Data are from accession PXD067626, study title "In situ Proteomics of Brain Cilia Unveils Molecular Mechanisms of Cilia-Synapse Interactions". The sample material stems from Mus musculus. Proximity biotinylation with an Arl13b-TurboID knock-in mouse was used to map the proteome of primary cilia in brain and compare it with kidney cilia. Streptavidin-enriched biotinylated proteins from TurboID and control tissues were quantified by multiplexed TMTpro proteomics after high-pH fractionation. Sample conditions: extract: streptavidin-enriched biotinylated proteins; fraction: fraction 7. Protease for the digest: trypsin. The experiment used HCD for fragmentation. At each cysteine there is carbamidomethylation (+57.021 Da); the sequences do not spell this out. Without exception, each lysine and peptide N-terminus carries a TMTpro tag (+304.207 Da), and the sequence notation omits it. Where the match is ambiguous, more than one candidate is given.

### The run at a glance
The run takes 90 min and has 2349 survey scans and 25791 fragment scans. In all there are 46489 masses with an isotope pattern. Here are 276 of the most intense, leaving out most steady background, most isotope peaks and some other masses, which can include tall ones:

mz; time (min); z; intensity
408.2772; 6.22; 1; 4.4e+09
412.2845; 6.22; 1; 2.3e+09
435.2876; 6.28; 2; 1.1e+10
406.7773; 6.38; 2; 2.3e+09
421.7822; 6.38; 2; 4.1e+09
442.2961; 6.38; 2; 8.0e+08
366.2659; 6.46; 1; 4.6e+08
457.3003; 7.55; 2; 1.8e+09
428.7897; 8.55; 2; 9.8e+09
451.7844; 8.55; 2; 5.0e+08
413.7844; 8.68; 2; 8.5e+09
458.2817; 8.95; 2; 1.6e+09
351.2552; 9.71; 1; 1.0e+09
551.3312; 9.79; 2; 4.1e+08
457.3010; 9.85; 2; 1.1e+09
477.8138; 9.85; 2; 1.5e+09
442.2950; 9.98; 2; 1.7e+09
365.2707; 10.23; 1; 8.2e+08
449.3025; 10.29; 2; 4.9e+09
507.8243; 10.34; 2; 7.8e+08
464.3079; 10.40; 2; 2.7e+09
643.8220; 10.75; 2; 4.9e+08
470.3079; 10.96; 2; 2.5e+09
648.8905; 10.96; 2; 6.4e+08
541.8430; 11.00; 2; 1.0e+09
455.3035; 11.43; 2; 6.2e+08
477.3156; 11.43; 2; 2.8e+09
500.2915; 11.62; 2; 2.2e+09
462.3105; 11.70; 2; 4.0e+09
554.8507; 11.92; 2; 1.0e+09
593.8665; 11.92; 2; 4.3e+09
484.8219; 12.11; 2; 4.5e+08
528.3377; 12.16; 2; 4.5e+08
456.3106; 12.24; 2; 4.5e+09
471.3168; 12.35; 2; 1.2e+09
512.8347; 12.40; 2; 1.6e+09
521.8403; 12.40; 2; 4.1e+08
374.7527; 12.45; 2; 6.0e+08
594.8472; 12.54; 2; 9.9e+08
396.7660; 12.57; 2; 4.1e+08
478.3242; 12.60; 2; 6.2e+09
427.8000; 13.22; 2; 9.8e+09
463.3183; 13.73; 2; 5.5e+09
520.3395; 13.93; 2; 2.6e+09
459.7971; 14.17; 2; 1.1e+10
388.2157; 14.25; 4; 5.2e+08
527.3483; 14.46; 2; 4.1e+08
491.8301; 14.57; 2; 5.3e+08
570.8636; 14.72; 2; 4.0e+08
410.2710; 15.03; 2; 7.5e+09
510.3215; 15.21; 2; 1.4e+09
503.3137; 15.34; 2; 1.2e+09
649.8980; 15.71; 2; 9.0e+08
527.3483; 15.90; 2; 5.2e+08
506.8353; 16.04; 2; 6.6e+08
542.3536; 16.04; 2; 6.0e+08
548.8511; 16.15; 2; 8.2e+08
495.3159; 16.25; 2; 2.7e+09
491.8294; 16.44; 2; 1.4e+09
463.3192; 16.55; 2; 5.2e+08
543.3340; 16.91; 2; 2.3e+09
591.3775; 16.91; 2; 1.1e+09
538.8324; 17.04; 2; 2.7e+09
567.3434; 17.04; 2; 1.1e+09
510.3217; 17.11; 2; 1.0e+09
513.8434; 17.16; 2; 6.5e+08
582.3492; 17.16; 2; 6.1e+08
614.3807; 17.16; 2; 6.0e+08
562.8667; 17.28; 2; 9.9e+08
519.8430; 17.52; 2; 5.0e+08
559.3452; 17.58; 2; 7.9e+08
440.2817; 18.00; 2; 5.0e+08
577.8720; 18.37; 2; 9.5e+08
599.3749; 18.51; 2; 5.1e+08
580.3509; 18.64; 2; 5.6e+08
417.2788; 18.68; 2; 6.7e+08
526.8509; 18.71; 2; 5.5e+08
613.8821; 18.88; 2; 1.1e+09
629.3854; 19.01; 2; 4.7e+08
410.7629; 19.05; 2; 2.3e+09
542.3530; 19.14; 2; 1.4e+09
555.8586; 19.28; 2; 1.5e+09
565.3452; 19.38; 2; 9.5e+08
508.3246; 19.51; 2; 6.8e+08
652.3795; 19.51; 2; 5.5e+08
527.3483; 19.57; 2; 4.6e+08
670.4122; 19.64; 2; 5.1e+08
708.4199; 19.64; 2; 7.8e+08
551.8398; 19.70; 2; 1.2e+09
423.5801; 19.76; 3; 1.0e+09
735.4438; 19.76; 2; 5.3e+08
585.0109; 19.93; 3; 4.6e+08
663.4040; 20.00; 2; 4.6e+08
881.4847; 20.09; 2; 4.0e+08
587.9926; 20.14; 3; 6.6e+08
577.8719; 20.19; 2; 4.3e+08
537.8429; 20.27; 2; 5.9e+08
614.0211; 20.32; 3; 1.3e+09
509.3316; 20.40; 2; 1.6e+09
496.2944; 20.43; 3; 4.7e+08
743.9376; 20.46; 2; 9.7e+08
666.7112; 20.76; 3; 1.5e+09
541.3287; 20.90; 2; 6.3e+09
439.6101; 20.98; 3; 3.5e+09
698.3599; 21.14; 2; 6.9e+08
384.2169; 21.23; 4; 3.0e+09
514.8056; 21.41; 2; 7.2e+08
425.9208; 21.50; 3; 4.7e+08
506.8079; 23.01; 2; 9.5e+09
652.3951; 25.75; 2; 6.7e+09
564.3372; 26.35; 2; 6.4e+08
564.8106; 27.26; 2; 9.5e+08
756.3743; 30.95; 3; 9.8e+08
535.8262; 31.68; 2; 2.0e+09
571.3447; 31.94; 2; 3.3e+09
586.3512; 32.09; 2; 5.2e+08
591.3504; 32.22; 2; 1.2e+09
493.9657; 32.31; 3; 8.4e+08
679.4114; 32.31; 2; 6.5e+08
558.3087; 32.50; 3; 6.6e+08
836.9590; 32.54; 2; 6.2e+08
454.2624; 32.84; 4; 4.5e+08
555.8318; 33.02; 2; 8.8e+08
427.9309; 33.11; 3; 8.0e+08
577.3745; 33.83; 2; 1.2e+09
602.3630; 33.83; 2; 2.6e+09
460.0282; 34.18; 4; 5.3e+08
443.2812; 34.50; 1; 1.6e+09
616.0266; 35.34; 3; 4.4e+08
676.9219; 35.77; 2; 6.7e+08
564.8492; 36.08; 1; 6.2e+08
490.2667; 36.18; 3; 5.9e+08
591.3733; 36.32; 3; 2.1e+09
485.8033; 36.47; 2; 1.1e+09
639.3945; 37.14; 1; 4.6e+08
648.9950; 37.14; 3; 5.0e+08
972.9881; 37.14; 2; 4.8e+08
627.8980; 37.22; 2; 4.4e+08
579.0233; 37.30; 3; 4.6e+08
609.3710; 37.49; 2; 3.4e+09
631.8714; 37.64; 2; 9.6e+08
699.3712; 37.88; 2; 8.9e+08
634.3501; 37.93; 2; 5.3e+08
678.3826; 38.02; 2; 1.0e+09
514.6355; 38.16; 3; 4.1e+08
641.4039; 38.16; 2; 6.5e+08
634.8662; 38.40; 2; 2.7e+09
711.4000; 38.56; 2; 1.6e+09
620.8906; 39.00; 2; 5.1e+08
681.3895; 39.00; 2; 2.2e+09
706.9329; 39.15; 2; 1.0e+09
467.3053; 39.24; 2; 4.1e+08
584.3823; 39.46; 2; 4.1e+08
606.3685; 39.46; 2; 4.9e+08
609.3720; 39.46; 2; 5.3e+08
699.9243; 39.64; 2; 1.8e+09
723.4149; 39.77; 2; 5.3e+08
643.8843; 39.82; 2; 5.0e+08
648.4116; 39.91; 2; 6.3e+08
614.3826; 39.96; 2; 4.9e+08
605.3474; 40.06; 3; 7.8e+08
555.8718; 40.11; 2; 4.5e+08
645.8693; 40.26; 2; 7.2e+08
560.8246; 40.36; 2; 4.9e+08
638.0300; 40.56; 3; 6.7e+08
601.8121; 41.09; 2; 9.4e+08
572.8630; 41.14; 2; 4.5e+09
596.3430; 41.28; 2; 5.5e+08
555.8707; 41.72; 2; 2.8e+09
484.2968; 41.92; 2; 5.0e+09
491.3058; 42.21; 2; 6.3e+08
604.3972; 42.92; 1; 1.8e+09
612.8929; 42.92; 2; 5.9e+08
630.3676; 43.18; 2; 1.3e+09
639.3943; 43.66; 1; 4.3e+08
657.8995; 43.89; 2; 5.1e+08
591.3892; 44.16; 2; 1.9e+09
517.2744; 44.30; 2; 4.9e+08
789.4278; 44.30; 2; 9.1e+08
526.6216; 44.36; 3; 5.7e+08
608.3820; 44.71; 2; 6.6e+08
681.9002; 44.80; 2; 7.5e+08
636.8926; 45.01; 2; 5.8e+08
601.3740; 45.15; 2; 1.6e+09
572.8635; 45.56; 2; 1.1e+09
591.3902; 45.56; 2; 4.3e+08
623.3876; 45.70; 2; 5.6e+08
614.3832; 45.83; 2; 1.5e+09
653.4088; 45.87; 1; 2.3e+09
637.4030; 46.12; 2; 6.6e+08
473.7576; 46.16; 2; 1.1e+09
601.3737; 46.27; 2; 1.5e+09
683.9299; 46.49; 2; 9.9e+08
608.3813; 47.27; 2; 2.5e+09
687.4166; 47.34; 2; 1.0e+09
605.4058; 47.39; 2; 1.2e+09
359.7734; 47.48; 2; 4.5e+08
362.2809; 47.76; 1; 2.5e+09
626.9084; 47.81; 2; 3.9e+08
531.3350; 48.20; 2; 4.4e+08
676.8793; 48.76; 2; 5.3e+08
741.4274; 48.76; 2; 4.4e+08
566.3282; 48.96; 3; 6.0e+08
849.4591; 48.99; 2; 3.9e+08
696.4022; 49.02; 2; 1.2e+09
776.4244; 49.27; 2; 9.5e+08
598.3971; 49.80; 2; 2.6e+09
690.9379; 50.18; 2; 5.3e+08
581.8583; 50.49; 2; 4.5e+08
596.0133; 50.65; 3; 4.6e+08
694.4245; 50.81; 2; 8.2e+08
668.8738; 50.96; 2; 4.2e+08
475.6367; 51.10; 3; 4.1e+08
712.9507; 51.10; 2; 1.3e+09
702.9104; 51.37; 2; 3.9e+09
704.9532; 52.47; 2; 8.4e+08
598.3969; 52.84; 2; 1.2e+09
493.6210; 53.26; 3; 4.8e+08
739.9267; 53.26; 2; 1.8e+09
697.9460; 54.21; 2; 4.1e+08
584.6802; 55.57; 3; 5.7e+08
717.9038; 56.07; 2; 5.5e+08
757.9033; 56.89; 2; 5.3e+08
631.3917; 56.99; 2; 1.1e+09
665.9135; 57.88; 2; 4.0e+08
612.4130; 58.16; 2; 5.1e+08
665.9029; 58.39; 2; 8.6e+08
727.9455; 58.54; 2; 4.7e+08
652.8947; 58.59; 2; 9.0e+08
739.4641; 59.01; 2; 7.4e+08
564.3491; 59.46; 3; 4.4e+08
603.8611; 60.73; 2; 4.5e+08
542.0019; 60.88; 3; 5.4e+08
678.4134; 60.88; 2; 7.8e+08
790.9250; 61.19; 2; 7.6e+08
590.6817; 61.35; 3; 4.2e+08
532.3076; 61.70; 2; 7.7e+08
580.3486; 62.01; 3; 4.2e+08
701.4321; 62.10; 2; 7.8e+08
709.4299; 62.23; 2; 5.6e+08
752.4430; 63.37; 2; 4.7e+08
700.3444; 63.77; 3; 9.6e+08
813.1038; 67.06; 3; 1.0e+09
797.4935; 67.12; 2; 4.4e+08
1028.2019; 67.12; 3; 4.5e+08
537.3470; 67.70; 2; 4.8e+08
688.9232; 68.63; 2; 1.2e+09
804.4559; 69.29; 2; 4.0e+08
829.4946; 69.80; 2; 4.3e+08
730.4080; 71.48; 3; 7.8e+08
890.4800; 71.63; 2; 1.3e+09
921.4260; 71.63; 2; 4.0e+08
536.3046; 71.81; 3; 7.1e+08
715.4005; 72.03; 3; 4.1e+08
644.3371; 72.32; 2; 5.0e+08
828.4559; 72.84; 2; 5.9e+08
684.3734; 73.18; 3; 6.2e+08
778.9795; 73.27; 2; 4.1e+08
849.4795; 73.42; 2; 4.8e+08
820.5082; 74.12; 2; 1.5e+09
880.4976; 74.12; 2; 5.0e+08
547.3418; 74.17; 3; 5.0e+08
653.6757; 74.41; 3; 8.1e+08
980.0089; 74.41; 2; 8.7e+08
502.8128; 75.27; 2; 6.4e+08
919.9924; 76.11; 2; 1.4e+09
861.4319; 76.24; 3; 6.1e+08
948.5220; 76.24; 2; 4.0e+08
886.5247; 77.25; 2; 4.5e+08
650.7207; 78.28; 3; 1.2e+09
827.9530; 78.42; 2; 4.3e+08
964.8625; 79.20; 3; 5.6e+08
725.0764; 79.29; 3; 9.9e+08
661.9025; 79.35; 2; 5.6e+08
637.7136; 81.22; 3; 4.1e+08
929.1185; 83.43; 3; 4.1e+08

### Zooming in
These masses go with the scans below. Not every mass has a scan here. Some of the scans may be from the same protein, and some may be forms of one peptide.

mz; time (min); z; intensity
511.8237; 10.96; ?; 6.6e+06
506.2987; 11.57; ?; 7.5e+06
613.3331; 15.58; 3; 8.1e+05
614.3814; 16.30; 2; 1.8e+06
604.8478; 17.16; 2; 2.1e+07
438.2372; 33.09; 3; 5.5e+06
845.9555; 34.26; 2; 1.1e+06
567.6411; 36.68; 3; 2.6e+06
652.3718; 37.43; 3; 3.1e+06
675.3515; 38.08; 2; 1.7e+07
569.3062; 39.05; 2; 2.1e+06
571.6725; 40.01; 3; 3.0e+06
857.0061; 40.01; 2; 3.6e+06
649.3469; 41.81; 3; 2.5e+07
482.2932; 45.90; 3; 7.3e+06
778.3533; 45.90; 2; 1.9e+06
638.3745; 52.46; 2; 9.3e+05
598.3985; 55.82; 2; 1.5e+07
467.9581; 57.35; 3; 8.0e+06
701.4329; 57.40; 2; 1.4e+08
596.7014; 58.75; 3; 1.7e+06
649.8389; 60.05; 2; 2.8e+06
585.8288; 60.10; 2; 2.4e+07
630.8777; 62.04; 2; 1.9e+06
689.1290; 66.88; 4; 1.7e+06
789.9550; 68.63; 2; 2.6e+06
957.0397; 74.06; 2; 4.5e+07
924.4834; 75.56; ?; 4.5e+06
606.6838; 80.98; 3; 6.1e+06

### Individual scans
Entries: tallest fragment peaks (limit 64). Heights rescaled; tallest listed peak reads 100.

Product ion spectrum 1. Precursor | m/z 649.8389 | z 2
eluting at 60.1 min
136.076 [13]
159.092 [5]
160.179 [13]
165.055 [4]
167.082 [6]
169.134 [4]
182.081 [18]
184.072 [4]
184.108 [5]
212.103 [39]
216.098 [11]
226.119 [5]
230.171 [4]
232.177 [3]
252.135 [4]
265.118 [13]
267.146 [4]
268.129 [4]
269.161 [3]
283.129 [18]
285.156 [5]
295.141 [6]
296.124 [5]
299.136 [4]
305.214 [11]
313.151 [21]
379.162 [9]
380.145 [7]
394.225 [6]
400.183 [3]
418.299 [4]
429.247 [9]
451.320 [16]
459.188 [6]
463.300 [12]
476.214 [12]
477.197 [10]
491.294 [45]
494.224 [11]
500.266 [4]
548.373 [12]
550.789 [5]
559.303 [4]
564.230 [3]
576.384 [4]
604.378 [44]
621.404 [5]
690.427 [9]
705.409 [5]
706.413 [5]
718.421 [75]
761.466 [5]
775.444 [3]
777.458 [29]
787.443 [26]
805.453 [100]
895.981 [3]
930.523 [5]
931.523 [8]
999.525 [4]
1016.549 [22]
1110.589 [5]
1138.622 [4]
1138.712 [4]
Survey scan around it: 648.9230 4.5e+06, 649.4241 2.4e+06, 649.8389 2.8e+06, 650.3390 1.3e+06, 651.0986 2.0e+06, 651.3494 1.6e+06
Fragment matches: {"y1 +Y": 182.081, "y2 +T": 283.129, "y4 +PN": 494.224, "b1 +W": 491.294, "b2 +L": 604.378, "b3 +N": 718.421, "b4 +S": 805.453, "b6 +PN": 1016.549, "y2-H2O": 265.118, "y3-H2O": 379.162, "y3-NH3": 380.145, "y4-H2O": 476.214, "y4-NH3": 477.197, "y5-NH3": 564.230, "b4-H2O": 787.443, "b6-NH3": 999.525, "a1": 463.300, "a2": 576.384, "a3": 690.427, "a4": 777.458, "int PN-CO": 184.108, "int PN": 212.103, "int NT": 216.098, "int PNT-H2O": 295.141, "int NSP": 299.136, "int PNT": 313.151, "int SPNT": 400.183, "immonium Y": 136.076, "immonium W": 159.092, "cleaved tag": 305.214}
Putative peptide: WLNSPNTY
ID confidence: 99%

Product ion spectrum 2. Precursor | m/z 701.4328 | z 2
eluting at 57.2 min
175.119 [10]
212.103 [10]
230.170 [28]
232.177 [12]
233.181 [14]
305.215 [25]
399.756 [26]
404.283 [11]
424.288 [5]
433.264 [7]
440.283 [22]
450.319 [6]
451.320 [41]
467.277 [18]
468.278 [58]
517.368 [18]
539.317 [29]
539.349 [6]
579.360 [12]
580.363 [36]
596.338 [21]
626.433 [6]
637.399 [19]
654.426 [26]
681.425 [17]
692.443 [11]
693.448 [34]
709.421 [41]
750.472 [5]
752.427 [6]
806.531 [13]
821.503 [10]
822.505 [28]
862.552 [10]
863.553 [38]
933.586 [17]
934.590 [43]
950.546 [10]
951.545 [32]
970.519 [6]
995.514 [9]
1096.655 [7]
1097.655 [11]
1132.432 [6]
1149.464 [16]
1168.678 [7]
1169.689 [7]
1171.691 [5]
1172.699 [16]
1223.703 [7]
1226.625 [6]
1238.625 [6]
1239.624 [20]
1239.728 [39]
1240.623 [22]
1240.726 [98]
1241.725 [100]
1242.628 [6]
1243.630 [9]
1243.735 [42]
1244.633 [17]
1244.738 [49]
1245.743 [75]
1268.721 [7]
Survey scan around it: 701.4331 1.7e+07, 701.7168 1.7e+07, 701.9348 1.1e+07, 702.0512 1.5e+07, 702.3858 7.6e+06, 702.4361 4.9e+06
Fragment matches: {"y1 +K": 451.320, "y2 +E": 580.363, "y3 +L": 693.448, "y4 +L": 806.531, "y5 +G": 863.553, "y6 +A": 934.590, "b1 +Y": 468.278, "b2 +A": 539.317, "b3 +G": 596.338, "b4 +L": 709.421, "b5 +L": 822.505, "b6 +E": 951.545, "a1": 440.283, "a4": 681.425, "cleaved tag": 305.215}
Putative peptide: YAGLLEK
ID confidence: 99%

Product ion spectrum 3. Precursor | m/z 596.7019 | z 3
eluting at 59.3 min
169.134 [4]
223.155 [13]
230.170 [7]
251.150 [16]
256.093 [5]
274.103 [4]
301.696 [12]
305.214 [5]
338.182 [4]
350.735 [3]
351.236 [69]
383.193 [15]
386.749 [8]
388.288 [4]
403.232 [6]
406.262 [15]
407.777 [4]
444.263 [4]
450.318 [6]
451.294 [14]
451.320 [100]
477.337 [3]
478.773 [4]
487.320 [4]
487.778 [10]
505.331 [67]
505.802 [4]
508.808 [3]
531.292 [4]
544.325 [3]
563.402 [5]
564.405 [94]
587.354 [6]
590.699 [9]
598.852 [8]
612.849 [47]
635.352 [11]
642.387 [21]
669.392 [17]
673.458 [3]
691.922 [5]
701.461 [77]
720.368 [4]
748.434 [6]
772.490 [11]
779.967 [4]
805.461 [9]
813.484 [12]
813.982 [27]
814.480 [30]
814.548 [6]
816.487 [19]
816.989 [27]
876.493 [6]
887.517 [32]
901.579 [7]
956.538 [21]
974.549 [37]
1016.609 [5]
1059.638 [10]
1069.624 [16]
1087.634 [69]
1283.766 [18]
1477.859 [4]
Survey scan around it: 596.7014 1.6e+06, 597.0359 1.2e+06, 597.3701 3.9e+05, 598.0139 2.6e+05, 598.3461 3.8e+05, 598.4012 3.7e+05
Fragment matches: {"y1 +K": 451.320, "y2 +L": 564.405, "y3++ +H": 351.236, "y4 +L": 814.548, "y4++": 407.777, "y5 +S": 901.579, "y5++": 451.294, "y6 +D": 1016.609, "y6++": 508.808, "y7++ +A": 544.325, "y9 +PV": 1283.766, "y9++": 642.387, "y10++ +V": 691.922, "b1 +T": 406.262, "b2 +V": 505.331, "b5 +PVA": 772.490, "b6 +D": 887.517, "b7 +S": 974.549, "b8 +L": 1087.634, "b9++ +H": 612.849, "b10++ +L": 669.392, "b2-H2O": 487.320, "b7-H2O": 956.538, "b8-H2O": 1069.624, "a2": 477.337, "a8": 1059.638, "prec-H2O+++": 590.699, "int LH-CO": 223.155, "int LH": 251.150, "int ADS-H2O": 256.093, "int ADS": 274.103, "int SLH": 338.182, "int PVAD": 383.193, "cleaved tag": 305.214}
Putative peptide: TVPVADSLHLK
ID confidence: 99%

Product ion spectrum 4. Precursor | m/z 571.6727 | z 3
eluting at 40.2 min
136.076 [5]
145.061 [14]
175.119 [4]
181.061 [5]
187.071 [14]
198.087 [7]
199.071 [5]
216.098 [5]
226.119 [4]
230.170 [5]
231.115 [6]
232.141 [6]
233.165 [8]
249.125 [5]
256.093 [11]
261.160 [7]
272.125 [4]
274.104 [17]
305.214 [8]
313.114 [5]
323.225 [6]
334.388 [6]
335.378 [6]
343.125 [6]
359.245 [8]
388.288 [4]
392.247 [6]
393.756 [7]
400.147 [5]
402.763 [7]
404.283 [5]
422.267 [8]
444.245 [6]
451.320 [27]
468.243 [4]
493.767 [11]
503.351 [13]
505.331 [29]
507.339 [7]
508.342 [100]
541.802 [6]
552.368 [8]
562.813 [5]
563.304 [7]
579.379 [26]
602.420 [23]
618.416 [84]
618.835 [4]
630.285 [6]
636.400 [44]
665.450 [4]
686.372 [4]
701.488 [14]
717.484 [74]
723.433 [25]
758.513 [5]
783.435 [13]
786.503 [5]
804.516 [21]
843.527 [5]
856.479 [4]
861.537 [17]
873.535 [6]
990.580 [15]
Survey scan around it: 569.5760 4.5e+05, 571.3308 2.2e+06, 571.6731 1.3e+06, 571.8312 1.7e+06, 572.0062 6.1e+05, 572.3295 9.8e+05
Fragment matches: {"y1 +K": 451.320, "y2 +G": 508.342, "y3 +A": 579.379, "y4 +G": 636.400, "y5 +S": 723.433, "b1 +S": 392.247, "b2 +I": 505.331, "b3 +I": 618.416, "b4 +V": 717.484, "b5 +S": 804.516, "b6 +G": 861.537, "b7 +E": 990.580, "b5-H2O": 786.503, "b6-H2O": 843.527, "int SG": 145.061, "int GE": 187.071, "int SGA-H2O": 198.087, "int SGA": 216.098, "int SGE-H2O": 256.093, "int SGE": 274.104, "cleaved tag": 305.214}
Putative peptide: SIIVSGESGAGK
ID confidence: 99%

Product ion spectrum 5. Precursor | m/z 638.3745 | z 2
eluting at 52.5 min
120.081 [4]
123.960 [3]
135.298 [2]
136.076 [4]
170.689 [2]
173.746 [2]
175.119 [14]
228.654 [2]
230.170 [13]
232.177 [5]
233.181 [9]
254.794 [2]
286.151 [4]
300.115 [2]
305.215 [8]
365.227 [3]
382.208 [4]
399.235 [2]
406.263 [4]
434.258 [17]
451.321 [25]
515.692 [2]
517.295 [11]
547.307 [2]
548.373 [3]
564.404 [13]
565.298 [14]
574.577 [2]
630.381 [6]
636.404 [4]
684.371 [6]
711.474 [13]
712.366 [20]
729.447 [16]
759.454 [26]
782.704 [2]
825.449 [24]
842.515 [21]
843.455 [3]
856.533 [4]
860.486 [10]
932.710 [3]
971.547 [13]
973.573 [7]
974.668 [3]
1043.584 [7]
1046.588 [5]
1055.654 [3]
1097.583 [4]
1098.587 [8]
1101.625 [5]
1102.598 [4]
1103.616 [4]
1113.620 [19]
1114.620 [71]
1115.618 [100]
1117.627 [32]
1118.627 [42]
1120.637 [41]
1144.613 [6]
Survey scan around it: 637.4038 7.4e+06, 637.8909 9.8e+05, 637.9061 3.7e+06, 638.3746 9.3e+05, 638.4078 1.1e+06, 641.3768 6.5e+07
Fragment matches: {"y1 +R": 175.119, "y4 +MLQ": 547.307, "y6 +IV": 759.454, "b2 +PD": 517.295, "b3 +I": 630.381, "b4 +V": 729.447, "b5 +M": 860.486, "b6 +L": 973.573, "b7 +Q": 1101.625, "y2-NH3": 286.151, "y3-NH3": 399.235, "cleaved tag": 305.215}
Putative peptide: PDIVMLQR
ID confidence: 75%
Could also be: anything else, 25%

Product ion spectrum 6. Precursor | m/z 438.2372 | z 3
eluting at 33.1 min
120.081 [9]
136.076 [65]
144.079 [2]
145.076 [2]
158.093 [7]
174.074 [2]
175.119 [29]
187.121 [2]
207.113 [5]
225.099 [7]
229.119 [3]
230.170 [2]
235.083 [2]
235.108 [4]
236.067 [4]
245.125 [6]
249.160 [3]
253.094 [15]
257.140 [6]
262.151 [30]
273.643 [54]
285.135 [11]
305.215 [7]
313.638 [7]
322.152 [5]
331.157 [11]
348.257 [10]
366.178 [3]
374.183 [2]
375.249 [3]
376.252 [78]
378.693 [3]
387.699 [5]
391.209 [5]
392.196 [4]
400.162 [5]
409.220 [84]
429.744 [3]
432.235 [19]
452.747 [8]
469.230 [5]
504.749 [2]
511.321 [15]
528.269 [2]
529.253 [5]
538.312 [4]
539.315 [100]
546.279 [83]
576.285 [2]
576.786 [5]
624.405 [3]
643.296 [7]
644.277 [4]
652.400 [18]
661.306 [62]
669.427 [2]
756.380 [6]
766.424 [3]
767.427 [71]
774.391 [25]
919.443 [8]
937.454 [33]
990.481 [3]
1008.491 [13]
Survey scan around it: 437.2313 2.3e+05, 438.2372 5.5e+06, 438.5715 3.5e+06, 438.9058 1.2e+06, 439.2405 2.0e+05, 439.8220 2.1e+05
Fragment matches: {"y1 +R": 175.119, "y2 +S": 262.151, "y3 +F": 409.220, "y4 +H": 546.279, "y4++": 273.643, "y5 +D": 661.306, "y5++": 331.157, "y6 +L": 774.391, "y6++": 387.699, "y7 +Y": 937.454, "y7++": 469.230, "b1 +A": 376.252, "b2 +Y": 539.315, "b3 +L": 652.400, "b4 +D": 767.427, "b5++ +H": 452.747, "y1-NH3": 158.093, "y2-NH3": 245.125, "y3-H2O": 391.209, "y3-NH3": 392.196, "y4-H2O": 528.269, "y4-NH3": 529.253, "y5-H2O": 643.296, "y5-NH3": 644.277, "y5-H2O++": 322.152, "y6-H2O": 756.380, "y6-H2O++": 378.693, "y7-H2O": 919.443, "a1": 348.257, "a2": 511.321, "a3": 624.405, "prec-H2O+++": 432.235, "int FS-CO": 207.113, "int DH-CO": 225.099, "int LD": 229.119, "int FS": 235.108, "int DH": 253.094, "int HF-CO": 257.140, "int HF": 285.135, "int LDH": 366.178, "int DHF": 400.162, "immonium F": 120.081, "immonium Y": 136.076, "cleaved tag": 305.215}
Putative peptide: AYLDHFSR
ID confidence: 99%

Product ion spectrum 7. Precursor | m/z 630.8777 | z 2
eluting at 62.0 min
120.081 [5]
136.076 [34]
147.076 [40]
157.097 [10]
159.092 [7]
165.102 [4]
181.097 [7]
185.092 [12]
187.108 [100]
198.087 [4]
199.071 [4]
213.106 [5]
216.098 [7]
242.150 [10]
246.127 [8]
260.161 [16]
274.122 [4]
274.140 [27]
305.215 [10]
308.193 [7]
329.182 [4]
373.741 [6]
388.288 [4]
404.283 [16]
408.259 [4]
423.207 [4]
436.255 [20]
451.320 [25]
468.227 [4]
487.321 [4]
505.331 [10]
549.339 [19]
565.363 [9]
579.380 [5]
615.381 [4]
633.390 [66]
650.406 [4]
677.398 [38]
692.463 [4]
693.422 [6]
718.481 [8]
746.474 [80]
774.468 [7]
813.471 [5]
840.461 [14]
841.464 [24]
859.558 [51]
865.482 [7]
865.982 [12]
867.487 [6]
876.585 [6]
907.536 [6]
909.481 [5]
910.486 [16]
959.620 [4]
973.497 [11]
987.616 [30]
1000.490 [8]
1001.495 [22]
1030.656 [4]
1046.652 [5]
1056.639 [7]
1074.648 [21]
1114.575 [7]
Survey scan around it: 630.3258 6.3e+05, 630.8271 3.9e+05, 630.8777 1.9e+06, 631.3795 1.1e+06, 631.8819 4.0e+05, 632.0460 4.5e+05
Fragment matches: {"y2 +PA": 187.108, "y3 +S": 274.140, "b1 +V": 404.283, "b2 +T": 505.331, "b3 +Q": 633.390, "b4 +I": 746.474, "b5 +L": 859.558, "b6 +Q": 987.616, "b7 +S": 1074.648, "b2-H2O": 487.321, "b3-H2O": 615.381, "b7-H2O": 1056.639, "a4": 718.481, "a6": 959.620, "a7": 1046.652, "int SP-CO": 157.097, "int SP": 185.092, "int QS-H2O": 198.087, "int QS": 216.098, "int QI": 242.150, "int LQS": 329.182, "cleaved tag": 305.215}
Putative peptide: VTQILQSPA
ID confidence: 99%

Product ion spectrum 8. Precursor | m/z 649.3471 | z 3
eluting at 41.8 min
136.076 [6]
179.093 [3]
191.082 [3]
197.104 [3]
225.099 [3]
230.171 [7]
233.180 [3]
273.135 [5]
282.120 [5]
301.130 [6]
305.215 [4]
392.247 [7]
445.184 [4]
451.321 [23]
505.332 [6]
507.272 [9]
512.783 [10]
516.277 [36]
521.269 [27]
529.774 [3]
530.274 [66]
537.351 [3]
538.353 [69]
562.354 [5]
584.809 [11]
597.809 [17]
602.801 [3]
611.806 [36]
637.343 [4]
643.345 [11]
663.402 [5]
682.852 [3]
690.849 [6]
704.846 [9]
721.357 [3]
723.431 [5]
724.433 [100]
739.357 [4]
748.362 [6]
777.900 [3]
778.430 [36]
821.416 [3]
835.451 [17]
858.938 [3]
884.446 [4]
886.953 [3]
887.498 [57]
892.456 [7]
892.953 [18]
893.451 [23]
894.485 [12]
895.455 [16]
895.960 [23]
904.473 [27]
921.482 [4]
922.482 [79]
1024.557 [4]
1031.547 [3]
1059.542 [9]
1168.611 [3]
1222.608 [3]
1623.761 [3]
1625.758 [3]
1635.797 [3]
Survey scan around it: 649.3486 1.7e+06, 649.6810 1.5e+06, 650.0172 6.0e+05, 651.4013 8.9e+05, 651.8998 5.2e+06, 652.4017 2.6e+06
Fragment matches: -
Putative peptide: not identified

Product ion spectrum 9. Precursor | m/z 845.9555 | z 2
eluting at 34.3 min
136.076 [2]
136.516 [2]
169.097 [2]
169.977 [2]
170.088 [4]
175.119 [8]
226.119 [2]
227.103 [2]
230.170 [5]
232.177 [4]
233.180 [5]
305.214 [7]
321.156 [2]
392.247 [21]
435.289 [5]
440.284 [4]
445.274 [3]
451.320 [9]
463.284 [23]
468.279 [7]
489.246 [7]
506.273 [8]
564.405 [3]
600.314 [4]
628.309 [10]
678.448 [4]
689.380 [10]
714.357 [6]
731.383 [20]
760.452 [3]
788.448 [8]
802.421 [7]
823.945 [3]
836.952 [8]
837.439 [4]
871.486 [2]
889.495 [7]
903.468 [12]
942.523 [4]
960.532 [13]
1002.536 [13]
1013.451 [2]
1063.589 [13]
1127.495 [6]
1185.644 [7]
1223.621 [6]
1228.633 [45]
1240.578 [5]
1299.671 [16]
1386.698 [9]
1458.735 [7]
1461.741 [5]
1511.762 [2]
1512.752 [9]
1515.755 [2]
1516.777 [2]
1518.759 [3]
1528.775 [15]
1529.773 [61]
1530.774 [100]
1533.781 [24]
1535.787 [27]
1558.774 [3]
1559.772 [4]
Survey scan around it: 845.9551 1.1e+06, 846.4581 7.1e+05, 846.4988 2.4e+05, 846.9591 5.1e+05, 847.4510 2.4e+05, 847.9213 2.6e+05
Fragment matches: {"y1 +R": 175.119, "y4 +PAY": 506.273, "y7 +PGA": 731.383, "y8 +A": 802.421, "y9 +T": 903.468, "y10 +V": 1002.536, "y12 +PE": 1228.633, "y13 +A": 1299.671, "b1 +S": 392.247, "b2 +A": 463.284, "b4 +PE": 689.380, "b5 +V": 788.448, "b6 +T": 889.495, "b7 +A": 960.532, "b10 +PGA": 1185.644, "y2-NH3": 321.156, "y4-NH3": 489.246, "y7-NH3": 714.357, "b2-H2O": 445.274, "b6-H2O": 871.486, "b7-H2O": 942.523, "a2": 435.289, "a5": 760.452, "prec-H2O++": 836.952, "prec-NH3++": 837.439, "int AP": 169.097, "int APG": 226.119, "int PE": 227.103, "immonium Y": 136.076, "cleaved tag": 305.214}
Putative peptide: SAPEVTAPGAPAYR
ID confidence: 99%

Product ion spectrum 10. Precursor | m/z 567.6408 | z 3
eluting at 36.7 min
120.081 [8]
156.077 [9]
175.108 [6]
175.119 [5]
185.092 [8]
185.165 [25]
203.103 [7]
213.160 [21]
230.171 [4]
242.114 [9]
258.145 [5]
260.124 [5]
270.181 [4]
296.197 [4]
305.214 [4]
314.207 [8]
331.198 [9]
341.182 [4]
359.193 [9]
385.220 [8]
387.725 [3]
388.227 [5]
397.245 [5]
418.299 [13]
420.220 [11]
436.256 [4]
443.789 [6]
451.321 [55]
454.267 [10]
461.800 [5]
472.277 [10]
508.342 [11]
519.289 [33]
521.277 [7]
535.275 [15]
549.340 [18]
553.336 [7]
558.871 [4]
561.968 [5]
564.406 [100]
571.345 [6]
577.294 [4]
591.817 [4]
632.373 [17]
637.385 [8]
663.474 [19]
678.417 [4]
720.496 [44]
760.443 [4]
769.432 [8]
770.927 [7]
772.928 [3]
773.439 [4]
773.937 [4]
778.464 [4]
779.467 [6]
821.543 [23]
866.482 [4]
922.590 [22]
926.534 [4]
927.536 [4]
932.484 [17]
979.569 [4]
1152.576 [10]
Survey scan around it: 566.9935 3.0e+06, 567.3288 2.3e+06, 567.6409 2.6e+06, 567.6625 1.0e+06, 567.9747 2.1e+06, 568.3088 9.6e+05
Fragment matches: {"y1 +R": 175.119, "y4 +SAS": 420.220, "y5 +V": 519.289, "y6 +I": 632.373, "y7 +H": 769.432, "y7++": 385.220, "y11": 1152.576, "b1 +I": 418.299, "b2 +M": 549.340, "b6": 932.484, "b7++ +H": 535.275, "b8++ +I": 591.817, "prec-NH3+++": 561.968, "int VSA": 258.145, "cleaved tag": 305.214}
Putative peptide: IMPNGDHIVSASR
ID confidence: 99%

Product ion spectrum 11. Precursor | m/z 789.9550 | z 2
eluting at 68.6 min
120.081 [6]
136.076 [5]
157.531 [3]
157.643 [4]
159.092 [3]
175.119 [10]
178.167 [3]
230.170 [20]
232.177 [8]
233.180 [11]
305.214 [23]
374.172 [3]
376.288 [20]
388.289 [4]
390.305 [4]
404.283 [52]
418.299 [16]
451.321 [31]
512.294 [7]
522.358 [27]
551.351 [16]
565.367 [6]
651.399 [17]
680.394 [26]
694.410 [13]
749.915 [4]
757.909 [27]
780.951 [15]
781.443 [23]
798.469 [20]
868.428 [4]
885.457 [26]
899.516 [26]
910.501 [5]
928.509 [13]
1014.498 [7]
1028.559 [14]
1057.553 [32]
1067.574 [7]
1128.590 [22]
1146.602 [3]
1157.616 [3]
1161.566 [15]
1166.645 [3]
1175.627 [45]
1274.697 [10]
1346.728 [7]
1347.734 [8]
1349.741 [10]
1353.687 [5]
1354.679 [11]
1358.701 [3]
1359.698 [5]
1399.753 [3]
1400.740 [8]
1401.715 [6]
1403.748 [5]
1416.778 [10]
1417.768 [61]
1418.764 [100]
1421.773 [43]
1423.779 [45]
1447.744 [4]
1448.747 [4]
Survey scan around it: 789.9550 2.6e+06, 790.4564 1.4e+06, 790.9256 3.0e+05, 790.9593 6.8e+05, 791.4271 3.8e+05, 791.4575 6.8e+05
Fragment matches: {"y1 +K": 451.321, "y2 +A": 522.358, "y3 +E": 651.399, "y4 +F": 798.469, "y5 +T": 899.516, "y6 +E": 1028.559, "y7 +F": 1175.627, "b1 +V": 404.283, "b2 +F": 551.351, "b3 +E": 680.394, "b4 +T": 781.443, "b5 +F": 928.509, "b6 +E": 1057.553, "b7 +A": 1128.590, "y7-H2O": 1157.616, "b5-H2O": 910.501, "a1": 376.288, "prec-H2O++": 780.951, "immonium F": 120.081, "cleaved tag": 305.214}
Putative peptide: VFETFEAK
ID confidence: 99%

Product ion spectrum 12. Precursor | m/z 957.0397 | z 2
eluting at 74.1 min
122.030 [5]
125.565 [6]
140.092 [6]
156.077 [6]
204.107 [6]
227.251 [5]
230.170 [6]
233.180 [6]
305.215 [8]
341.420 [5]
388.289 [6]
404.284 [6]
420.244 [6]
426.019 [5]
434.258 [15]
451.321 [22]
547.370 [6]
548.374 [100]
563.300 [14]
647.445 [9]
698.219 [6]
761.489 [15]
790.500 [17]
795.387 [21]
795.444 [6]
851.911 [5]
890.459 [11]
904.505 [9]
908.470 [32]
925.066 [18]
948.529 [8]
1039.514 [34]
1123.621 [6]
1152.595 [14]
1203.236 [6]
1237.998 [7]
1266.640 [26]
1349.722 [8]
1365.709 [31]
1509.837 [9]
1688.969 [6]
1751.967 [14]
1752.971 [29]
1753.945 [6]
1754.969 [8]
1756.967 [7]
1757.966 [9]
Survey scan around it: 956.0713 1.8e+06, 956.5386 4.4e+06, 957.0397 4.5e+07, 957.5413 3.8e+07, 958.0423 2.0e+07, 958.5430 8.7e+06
Fragment matches: {"y1 +K": 451.321, "y2 +P": 548.374, "y3 +V": 647.445, "y4 +N": 761.489, "b1 +E": 434.258, "b2 +E": 563.300, "b4 +MT": 795.387, "b5 +L": 908.470, "b6 +M": 1039.514, "b7 +L": 1152.595, "b8 +N": 1266.640, "b9 +V": 1365.709, "b5-H2O": 890.459, "prec-NH3++": 948.529, "cleaved tag": 305.215}
Putative peptide: EEMTLMLNVPK
ID confidence: 99%

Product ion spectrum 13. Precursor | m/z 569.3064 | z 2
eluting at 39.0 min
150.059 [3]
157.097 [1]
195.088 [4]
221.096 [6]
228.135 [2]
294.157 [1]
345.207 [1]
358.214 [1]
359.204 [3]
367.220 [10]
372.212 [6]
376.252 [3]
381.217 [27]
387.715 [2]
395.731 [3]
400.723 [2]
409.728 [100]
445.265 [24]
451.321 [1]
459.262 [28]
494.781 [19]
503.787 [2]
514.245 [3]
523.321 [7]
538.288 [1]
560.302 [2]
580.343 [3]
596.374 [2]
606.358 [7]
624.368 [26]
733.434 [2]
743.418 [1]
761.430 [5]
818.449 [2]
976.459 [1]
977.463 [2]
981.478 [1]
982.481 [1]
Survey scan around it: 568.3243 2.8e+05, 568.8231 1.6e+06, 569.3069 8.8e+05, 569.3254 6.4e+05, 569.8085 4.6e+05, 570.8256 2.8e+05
Fragment matches: {"y1 +M": 150.059, "y2 +A": 221.096, "y5 +HGV": 514.245, "b1 +A": 376.252, "b2 +F": 523.321, "b3 +T": 624.368, "b4 +H": 761.430, "b4++": 381.217, "b5 +G": 818.449, "b5++": 409.728, "b6++ +V": 459.262, "b7++ +A": 494.781, "b3-H2O": 606.358, "b4-H2O": 743.418, "b4-H2O++": 372.212, "b5-H2O++": 400.723, "a3": 596.374, "a4": 733.434, "prec-H2O++": 560.302, "int GV": 157.097, "int HG": 195.088, "int GVA": 228.135, "int HGV": 294.157}
Putative peptide: AFTHGVAM
ID confidence: 99%

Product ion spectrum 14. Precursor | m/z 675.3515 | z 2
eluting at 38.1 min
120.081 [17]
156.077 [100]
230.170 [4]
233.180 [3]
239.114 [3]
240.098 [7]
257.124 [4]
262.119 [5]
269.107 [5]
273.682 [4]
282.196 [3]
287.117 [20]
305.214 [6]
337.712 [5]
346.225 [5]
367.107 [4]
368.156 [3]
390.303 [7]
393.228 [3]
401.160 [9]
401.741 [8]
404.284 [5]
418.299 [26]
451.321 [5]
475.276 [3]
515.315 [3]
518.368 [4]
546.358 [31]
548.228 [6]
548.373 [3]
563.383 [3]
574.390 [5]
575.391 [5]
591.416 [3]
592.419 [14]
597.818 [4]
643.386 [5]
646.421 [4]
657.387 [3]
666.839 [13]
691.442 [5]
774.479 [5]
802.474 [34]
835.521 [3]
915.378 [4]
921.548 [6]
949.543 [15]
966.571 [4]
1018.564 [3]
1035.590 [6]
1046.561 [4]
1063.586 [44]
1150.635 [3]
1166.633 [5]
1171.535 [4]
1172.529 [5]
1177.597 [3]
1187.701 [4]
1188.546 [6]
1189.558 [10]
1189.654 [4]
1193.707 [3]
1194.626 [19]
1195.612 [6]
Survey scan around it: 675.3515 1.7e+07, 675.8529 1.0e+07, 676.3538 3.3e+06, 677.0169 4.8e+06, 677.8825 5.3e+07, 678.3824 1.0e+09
Fragment matches: {"y1 +H": 156.077, "y2 +M": 287.117, "y3 +N": 401.160, "y4 +F": 548.228, "b1 +L": 418.299, "b2 +Q": 546.358, "b4 +QQ": 802.474, "b5 +F": 949.543, "b6 +N": 1063.586, "b7 +M": 1194.626, "y2-H2O": 269.107, "y7-NH3": 915.378, "b3-NH3": 657.387, "b6-NH3": 1046.561, "b7-NH3": 1177.597, "a1": 390.303, "a2": 518.368, "a3": 646.421, "a4": 774.479, "a5": 921.548, "a6": 1035.590, "a7": 1166.633, "prec-NH3++": 666.839, "int QQ": 257.124, "int FN": 262.119, "immonium F": 120.081, "cleaved tag": 305.214}
Putative peptide: LQQQFNMH
ID confidence: 99%

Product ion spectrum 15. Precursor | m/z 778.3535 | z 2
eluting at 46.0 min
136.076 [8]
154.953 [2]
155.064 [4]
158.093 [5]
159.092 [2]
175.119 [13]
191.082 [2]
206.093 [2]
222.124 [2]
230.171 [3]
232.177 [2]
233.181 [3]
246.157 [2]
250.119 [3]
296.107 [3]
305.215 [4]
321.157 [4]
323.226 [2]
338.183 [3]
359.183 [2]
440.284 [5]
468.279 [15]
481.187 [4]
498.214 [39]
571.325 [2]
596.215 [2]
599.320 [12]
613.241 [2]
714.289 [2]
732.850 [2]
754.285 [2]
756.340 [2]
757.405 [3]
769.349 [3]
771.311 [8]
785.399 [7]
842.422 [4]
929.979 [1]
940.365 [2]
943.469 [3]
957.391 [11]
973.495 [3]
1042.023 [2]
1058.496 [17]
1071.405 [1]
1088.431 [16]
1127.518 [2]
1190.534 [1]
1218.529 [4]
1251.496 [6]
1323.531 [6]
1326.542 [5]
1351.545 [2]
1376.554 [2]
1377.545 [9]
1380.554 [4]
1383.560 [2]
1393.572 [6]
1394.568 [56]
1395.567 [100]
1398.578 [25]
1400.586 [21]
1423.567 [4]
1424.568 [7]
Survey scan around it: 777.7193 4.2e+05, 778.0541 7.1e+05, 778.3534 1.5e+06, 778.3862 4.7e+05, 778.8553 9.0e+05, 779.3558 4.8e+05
Fragment matches: {"y1 +R": 175.119, "y2 +Y": 338.183, "y3 +C": 498.214, "y4 +D": 613.241, "y5 +T": 714.289, "y6 +G": 771.311, "y7 +W": 957.391, "y8 +M": 1088.431, "b1 +Y": 468.279, "b2 +M": 599.320, "b3 +W": 785.399, "b4 +G": 842.422, "b5 +T": 943.469, "b6 +D": 1058.496, "b7 +C": 1218.529, "y1-NH3": 158.093, "y2-NH3": 321.157, "y3-NH3": 481.187, "y4-NH3": 596.215, "y6-NH3": 754.285, "y7-NH3": 940.365, "y8-NH3": 1071.405, "a1": 440.284, "a2": 571.325, "a3": 757.405, "a7": 1190.534, "prec-H2O++": 769.349, "immonium Y": 136.076, "immonium W": 159.092, "cleaved tag": 305.215}
Putative peptide: YMWGTDCYR
ID confidence: 99%

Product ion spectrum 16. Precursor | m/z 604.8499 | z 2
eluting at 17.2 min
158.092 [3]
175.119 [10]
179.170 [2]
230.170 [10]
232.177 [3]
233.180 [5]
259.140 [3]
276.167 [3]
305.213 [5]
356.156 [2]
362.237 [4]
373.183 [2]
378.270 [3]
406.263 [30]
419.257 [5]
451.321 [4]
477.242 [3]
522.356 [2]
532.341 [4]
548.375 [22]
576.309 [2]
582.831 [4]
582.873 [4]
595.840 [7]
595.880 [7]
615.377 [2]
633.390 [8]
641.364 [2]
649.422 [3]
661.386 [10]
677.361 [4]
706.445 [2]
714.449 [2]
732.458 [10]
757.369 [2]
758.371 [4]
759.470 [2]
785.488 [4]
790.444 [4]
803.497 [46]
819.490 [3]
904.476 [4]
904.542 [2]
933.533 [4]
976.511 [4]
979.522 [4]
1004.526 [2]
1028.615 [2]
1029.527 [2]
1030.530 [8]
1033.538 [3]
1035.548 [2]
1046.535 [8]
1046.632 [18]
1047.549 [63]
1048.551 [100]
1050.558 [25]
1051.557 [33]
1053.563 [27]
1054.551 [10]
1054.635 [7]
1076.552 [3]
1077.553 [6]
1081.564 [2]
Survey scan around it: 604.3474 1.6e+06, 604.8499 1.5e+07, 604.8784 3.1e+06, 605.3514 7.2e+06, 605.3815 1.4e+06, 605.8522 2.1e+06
Fragment matches: {"y1 +R": 175.119, "y2 +T": 276.167, "y4 +SN": 477.242, "y5 +V": 576.309, "y6 +T": 677.361, "y7 +L": 790.444, "b1 +N": 419.257, "b2 +L": 532.341, "b3 +T": 633.390, "b4 +V": 732.458, "b5 +S": 819.490, "b6 +N": 933.533, "y1-NH3": 158.092, "y2-NH3": 259.140, "y3-NH3": 373.183, "b3-H2O": 615.377, "b4-H2O": 714.449, "prec-H2O++": 595.840, "cleaved tag": 305.213}
Putative peptide: NLTVSNTR
ID confidence: 90%

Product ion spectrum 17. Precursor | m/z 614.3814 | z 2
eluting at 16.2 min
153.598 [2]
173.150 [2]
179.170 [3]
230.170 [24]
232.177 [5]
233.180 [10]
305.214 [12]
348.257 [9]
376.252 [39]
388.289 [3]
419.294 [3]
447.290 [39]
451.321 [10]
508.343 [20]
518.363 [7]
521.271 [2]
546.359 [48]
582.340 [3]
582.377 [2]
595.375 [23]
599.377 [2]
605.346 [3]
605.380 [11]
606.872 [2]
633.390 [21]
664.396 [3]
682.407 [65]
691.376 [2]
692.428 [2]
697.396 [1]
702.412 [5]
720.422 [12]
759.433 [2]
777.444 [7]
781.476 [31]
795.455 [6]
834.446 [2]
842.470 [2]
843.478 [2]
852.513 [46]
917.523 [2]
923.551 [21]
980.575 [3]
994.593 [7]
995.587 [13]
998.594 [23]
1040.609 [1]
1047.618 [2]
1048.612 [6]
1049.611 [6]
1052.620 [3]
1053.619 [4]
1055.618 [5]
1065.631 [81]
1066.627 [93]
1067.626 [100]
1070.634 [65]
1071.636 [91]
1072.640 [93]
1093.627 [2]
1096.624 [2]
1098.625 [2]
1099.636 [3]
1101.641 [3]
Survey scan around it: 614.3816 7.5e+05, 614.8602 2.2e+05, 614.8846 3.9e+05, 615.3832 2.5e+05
Fragment matches: {"y1 +K": 451.321, "y2 +G": 508.343, "y3 +S": 595.375, "y4 +S": 682.407, "y5 +V": 781.476, "y6 +A": 852.513, "b1 +A": 376.252, "b2 +A": 447.290, "b3 +V": 546.359, "b4 +S": 633.390, "b5 +S": 720.422, "b6 +G": 777.444, "y4-H2O": 664.396, "b5-H2O": 702.412, "b6-H2O": 759.433, "a1": 348.257, "a2": 419.294, "a3": 518.363, "a5": 692.428, "prec-H2O++": 605.380, "cleaved tag": 305.214}
Putative peptide: AAVSSGK
ID confidence: 99%

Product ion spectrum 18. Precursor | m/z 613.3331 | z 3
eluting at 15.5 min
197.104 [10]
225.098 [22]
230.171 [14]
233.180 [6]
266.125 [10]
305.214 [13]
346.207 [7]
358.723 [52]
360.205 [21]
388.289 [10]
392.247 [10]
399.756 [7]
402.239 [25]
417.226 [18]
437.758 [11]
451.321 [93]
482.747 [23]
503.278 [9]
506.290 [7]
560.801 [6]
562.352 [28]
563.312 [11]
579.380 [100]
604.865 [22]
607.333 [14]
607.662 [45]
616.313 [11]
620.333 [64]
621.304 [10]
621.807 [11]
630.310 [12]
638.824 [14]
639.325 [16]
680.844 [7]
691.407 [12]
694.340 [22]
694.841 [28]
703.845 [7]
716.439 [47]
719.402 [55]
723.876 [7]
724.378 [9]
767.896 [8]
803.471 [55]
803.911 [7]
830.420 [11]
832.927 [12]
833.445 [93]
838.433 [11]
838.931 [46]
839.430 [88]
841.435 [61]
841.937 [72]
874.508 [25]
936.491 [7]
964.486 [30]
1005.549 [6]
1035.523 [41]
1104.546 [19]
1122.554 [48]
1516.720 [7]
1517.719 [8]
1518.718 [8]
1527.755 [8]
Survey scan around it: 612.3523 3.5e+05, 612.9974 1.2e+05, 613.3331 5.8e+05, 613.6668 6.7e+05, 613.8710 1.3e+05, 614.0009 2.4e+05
Fragment matches: {"y1 +K": 451.321, "y2 +Q": 579.380, "y3 +H": 716.439, "y3++": 358.723, "y4 +S": 803.471, "y4++": 402.239, "y5 +A": 874.508, "y5++": 437.758, "y6 +M": 1005.549, "y6++": 503.278, "y12++": 723.876, "b1 +S": 392.247, "b3 +GG": 506.290, "b4 +G": 563.312, "b5 +G": 620.333, "b6 +V": 719.402, "b7 +N": 833.445, "b8 +M": 964.486, "b9 +A": 1035.523, "b10 +S": 1122.554, "b11++ +H": 630.310, "b12++ +Q": 694.340, "y2-NH3": 562.352, "b10-H2O": 1104.546, "b11-H2O++": 621.304, "a6": 691.407, "a8": 936.491, "prec-H2O+++": 607.333, "prec-NH3+++": 607.662, "int SH-CO": 197.104, "int SH": 225.098, "int HQ": 266.125, "cleaved tag": 305.214, "b11-H2O++ 13C": 621.807, "b12++ 13C": 694.841, "y12++ 13C": 724.378}
Putative peptide: SGGGGVNMASHQK
ID confidence: 99%

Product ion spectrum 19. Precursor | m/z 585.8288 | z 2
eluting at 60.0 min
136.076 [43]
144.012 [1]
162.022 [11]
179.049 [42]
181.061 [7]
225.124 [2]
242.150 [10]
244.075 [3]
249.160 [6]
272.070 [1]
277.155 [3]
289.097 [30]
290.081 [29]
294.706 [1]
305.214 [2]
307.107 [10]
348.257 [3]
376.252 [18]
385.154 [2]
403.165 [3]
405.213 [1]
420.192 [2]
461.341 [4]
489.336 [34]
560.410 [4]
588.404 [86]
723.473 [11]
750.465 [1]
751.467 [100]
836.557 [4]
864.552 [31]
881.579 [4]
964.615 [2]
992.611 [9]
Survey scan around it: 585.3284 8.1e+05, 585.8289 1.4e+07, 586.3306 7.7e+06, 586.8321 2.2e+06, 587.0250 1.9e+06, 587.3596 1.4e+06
Fragment matches: {"y1 +C": 179.049, "y2 +Q": 307.107, "y3 +L": 420.192, "b1 +A": 376.252, "b2 +I": 489.336, "b3 +V": 588.404, "b4 +Y": 751.467, "b5 +L": 864.552, "b6 +Q": 992.611, "y2-H2O": 289.097, "y2-NH3": 290.081, "y3-NH3": 403.165, "a1": 348.257, "a2": 461.341, "a3": 560.410, "a4": 723.473, "a5": 836.557, "a6": 964.615, "int LQ": 242.150, "int YL-CO": 249.160, "int YL": 277.155, "int YLQ": 405.213, "immonium Y": 136.076, "cleaved tag": 305.214}
Putative peptide: AIVYLQC
ID confidence: 99%

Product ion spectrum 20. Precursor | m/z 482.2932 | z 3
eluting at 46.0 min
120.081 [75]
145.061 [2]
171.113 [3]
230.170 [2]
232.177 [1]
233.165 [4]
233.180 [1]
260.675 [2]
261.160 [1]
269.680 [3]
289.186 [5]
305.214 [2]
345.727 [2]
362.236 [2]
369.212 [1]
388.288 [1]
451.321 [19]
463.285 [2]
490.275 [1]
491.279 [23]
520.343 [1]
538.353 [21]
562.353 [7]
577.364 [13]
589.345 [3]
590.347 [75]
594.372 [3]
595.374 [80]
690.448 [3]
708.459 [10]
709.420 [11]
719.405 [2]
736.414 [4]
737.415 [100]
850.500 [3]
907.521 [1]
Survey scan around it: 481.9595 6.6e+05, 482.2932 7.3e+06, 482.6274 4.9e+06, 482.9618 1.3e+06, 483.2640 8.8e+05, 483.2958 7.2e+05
Fragment matches: {"y1 +K": 451.321, "y2 +S": 538.353, "y2++": 269.680, "y3 +G": 595.374, "y4 +I": 708.459, "b1 +G": 362.236, "b2 +E": 491.279, "b3 +V": 590.347, "b4 +F": 737.415, "b5 +I": 850.500, "b6 +G": 907.521, "y2-H2O": 520.343, "y2-H2O++": 260.675, "y3-H2O": 577.364, "y3-H2O++": 289.186, "y4-H2O": 690.448, "y4-H2O++": 345.727, "b4-H2O": 719.405, "a2": 463.285, "a3": 562.353, "a4": 709.420, "int GS": 145.061, "int IG": 171.113, "int FI-CO": 233.165, "int FI": 261.160, "immonium F": 120.081, "cleaved tag": 305.214}
Putative peptide: GEVFIGSK
ID confidence: 99%

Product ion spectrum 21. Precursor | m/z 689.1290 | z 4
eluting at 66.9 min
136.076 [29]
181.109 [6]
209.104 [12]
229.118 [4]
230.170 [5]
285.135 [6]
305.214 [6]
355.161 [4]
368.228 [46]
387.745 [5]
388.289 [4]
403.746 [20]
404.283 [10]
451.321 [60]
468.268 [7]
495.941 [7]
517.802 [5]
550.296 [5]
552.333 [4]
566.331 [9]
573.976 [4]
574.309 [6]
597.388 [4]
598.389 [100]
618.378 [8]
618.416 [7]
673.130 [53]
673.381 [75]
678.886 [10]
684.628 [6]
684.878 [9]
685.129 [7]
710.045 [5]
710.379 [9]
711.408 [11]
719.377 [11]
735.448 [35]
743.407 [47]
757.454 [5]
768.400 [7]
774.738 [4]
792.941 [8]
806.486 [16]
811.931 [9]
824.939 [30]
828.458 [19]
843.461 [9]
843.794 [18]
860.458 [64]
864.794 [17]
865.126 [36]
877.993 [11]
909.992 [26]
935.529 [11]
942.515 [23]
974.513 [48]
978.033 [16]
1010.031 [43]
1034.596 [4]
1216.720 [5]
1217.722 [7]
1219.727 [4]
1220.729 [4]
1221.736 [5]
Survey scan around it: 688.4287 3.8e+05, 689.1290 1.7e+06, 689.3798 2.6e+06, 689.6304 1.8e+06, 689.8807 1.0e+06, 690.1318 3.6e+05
Fragment matches: {"y1 +K": 451.321, "y2 +F": 598.389, "y3 +H": 735.448, "y3++": 368.228, "y4 +A": 806.486, "y4++": 403.746, "y5 +E": 935.529, "y5++": 468.268, "y6 +V": 1034.596, "y6++": 517.802, "y11++": 811.931, "b1 +V": 404.283, "b3 +VD": 618.378, "b4++ +R": 387.745, "b7++ +PM[+15.9949]L": 566.331, "b9++ +PQ": 678.886, "b10++ +E": 743.407, "b11++ +Y": 824.939, "b12++ +A": 860.458, "b13++ +V": 909.992, "b14++ +E": 974.513, "b15++ +A": 1010.031, "b16+++ +H": 719.377, "b17+++ +F": 768.400, "b4-NH3": 757.454, "prec-CH4SO++++": 673.130, "prec-H2O++++": 684.628, "prec-NH3++++": 684.878, "int AH-CO": 181.109, "int AH": 209.104, "int VE": 229.118, "int HF": 285.135, "int PQE": 355.161, "immonium Y": 136.076, "cleaved tag": 305.214, "prec-CH4SO++++ 13C": 673.381, "prec-NH3++++ 13C": 685.129}
Putative peptide: VVDRPM[+15.9949]LPQEYAVEAHFK
ID confidence: 99%

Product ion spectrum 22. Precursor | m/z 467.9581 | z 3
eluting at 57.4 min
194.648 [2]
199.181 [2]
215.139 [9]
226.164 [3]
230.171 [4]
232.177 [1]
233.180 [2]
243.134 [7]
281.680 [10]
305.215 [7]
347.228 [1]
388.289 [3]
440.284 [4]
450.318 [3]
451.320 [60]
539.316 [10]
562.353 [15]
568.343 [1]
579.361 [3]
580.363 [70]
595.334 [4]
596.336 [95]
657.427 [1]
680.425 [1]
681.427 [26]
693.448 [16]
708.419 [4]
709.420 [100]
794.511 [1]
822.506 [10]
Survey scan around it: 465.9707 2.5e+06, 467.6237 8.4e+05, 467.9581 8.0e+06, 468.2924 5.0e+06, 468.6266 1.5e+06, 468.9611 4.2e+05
Same neutral mass as scan 2, at another charge and at about the same time. The peaks in common include that scan's b2, b3, b4, b5, y1, y2 and y3.
Fragment matches: {"y1 +K": 451.320, "y1++": 226.164, "y2 +E": 580.363, "y3 +L": 693.448, "y3++": 347.228, "b2 +YA": 539.316, "b3 +G": 596.336, "b4 +L": 709.420, "b5 +L": 822.506, "y2-H2O": 562.353, "y2-H2O++": 281.680, "a1": 440.284, "a3": 568.343, "a4": 681.427, "a5": 794.511, "int LE-CO": 215.139, "int LE": 243.134, "cleaved tag": 305.215}
Putative peptide: YAGLLEK
ID confidence: 98%

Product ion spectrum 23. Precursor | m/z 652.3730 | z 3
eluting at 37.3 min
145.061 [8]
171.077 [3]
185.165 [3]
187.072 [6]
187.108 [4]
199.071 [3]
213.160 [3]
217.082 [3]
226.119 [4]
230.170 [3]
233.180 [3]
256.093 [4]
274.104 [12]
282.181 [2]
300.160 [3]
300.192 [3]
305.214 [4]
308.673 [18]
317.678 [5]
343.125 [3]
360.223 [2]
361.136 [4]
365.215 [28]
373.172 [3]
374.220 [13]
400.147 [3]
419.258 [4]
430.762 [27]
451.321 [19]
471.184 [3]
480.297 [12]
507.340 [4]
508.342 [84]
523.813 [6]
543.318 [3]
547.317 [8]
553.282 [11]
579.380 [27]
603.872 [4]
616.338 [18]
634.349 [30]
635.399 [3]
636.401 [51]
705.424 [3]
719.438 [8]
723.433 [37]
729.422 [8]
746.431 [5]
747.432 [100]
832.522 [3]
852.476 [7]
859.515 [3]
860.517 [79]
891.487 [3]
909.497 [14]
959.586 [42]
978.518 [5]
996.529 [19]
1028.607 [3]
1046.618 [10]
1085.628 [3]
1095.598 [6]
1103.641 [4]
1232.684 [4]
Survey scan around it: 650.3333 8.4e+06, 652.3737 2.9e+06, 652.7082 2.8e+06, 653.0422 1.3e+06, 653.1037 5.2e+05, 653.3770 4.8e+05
Compared with scan 4, this peptide measures about 242.10 Da heavier. Shared peaks include that scan's y1, y2, y3, y4 and y5. Shifted by that mass: that scan's b1 to 634.349 (b3 here), b2 to 747.432 (b4 here), b3 to 860.517 (b5 here), b4 to 959.586 (b6 here), b5 to 1046.618 (b7 here).
Fragment matches: {"y1 +K": 451.321, "y2 +G": 508.342, "y3 +A": 579.380, "y4 +G": 636.401, "y5 +S": 723.433, "y6 +E": 852.476, "y7 +G": 909.497, "y8 +S": 996.529, "y9 +V": 1095.598, "b1 +N": 419.258, "b2 +Q": 547.317, "b3 +S": 634.349, "b4 +I": 747.432, "b5 +I": 860.517, "b6 +V": 959.586, "b7 +S": 1046.618, "b8 +G": 1103.641, "b9 +E": 1232.684, "y5-H2O": 705.424, "y7-H2O": 891.487, "y8-H2O": 978.518, "b3-H2O": 616.338, "b4-H2O": 729.422, "b7-H2O": 1028.607, "b8-H2O": 1085.628, "a4": 719.438, "a5": 832.522, "int SG": 145.061, "int IV-CO": 185.165, "int GE": 187.072, "int VS": 187.108, "int ES-H2O": 199.071, "int IV": 213.160, "int ES": 217.082, "int SGE-H2O": 256.093, "int SGE": 274.104, "int IVS-H2O": 282.181, "int IVS": 300.192, "int SGES": 361.136, "int VSGE": 373.172, "cleaved tag": 305.214}
Putative peptide: NQSIIVSGESGAGK
ID confidence: 99%

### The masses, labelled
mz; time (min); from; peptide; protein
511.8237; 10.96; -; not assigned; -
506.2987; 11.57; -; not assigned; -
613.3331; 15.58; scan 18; SGGGGVNMASHQK; Add3
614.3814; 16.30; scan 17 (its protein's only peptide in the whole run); AAVSSGK; Chd5 (rests on one peptide)
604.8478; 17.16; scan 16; NLTVSNTR; Ube4a
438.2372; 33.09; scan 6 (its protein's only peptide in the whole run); AYLDHFSR; Hsdl1 (rests on one peptide)
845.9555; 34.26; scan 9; SAPEVTAPGAPAYR; Myo5a
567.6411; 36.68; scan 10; IMPNGDHIVSASR; Pafah1b1
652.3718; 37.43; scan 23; NQSIIVSGESGAGK; Myo5a (or a close relative)
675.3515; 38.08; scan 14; LQQQFNMH; Myo5a
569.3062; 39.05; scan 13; AFTHGVAM; Add3
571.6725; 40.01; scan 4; SIIVSGESGAGK; Myo5a (or a close relative)
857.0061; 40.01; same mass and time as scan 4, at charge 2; SIIVSGESGAGK; Myo5a (or a close relative)
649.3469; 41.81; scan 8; not assigned; -
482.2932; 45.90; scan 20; GEVFIGSK; Adap1
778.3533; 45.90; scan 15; YMWGTDCYR; Ube4a
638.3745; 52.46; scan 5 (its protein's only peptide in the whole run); PDIVMLQR (uncertain); Dyrk1a, if the peptide is right (rests on one peptide)
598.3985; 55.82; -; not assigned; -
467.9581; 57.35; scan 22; YAGLLEK; Pafah1b1
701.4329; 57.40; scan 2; YAGLLEK; Pafah1b1
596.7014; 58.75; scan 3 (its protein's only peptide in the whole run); TVPVADSLHLK; Ddah1 (rests on one peptide)
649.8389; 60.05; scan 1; WLNSPNTY; Add3
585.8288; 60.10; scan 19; AIVYLQC; Myo5a
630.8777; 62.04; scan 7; VTQILQSPA; Add3
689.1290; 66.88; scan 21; VVDRPM[+15.9949]LPQEYAVEAHFK; Adap1
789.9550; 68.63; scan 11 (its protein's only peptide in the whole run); VFETFEAK; Th (rests on one peptide)
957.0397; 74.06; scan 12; EEMTLMLNVPK; Myo5a
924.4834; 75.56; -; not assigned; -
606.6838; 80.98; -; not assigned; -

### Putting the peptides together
- Scans 1, 7, 13 and 18: 4 peptides of Gamma-adducin (Add3, Q9QYB5). These scans cover residues 58-66, 343-363 and 439-446 of its 706 residues.
- Scans 2, 10 and 22: 2 peptides of Platelet-activating factor acetylhydrolase IB subunit beta (Pafah1b1, P63005). These scans cover residues 47-53 and 200-212 of its 410 residues.
- Scans 4, 9, 12, 14, 19 and 23: 6 peptides of Unconventional myosin-Va (Myo5a, Q99104). These scans cover residues 156-169, 461-468, 888-894, 1097-1107 and 1233-1246 of its 1853 residues. 2 of the peptides could also come from a close relative.
- Scans 15 and 16: 2 peptides of Ubiquitin conjugation factor E4 A (Ube4a, E9Q735). These scans cover residues 204-211 and 754-762 of its 1028 residues.
- Scans 20 and 21: 2 peptides of ArfGAP with dual PH domains 1 (Adap1, E9PY16). These scans cover residues 295-302 and 354-371 of its 374 residues.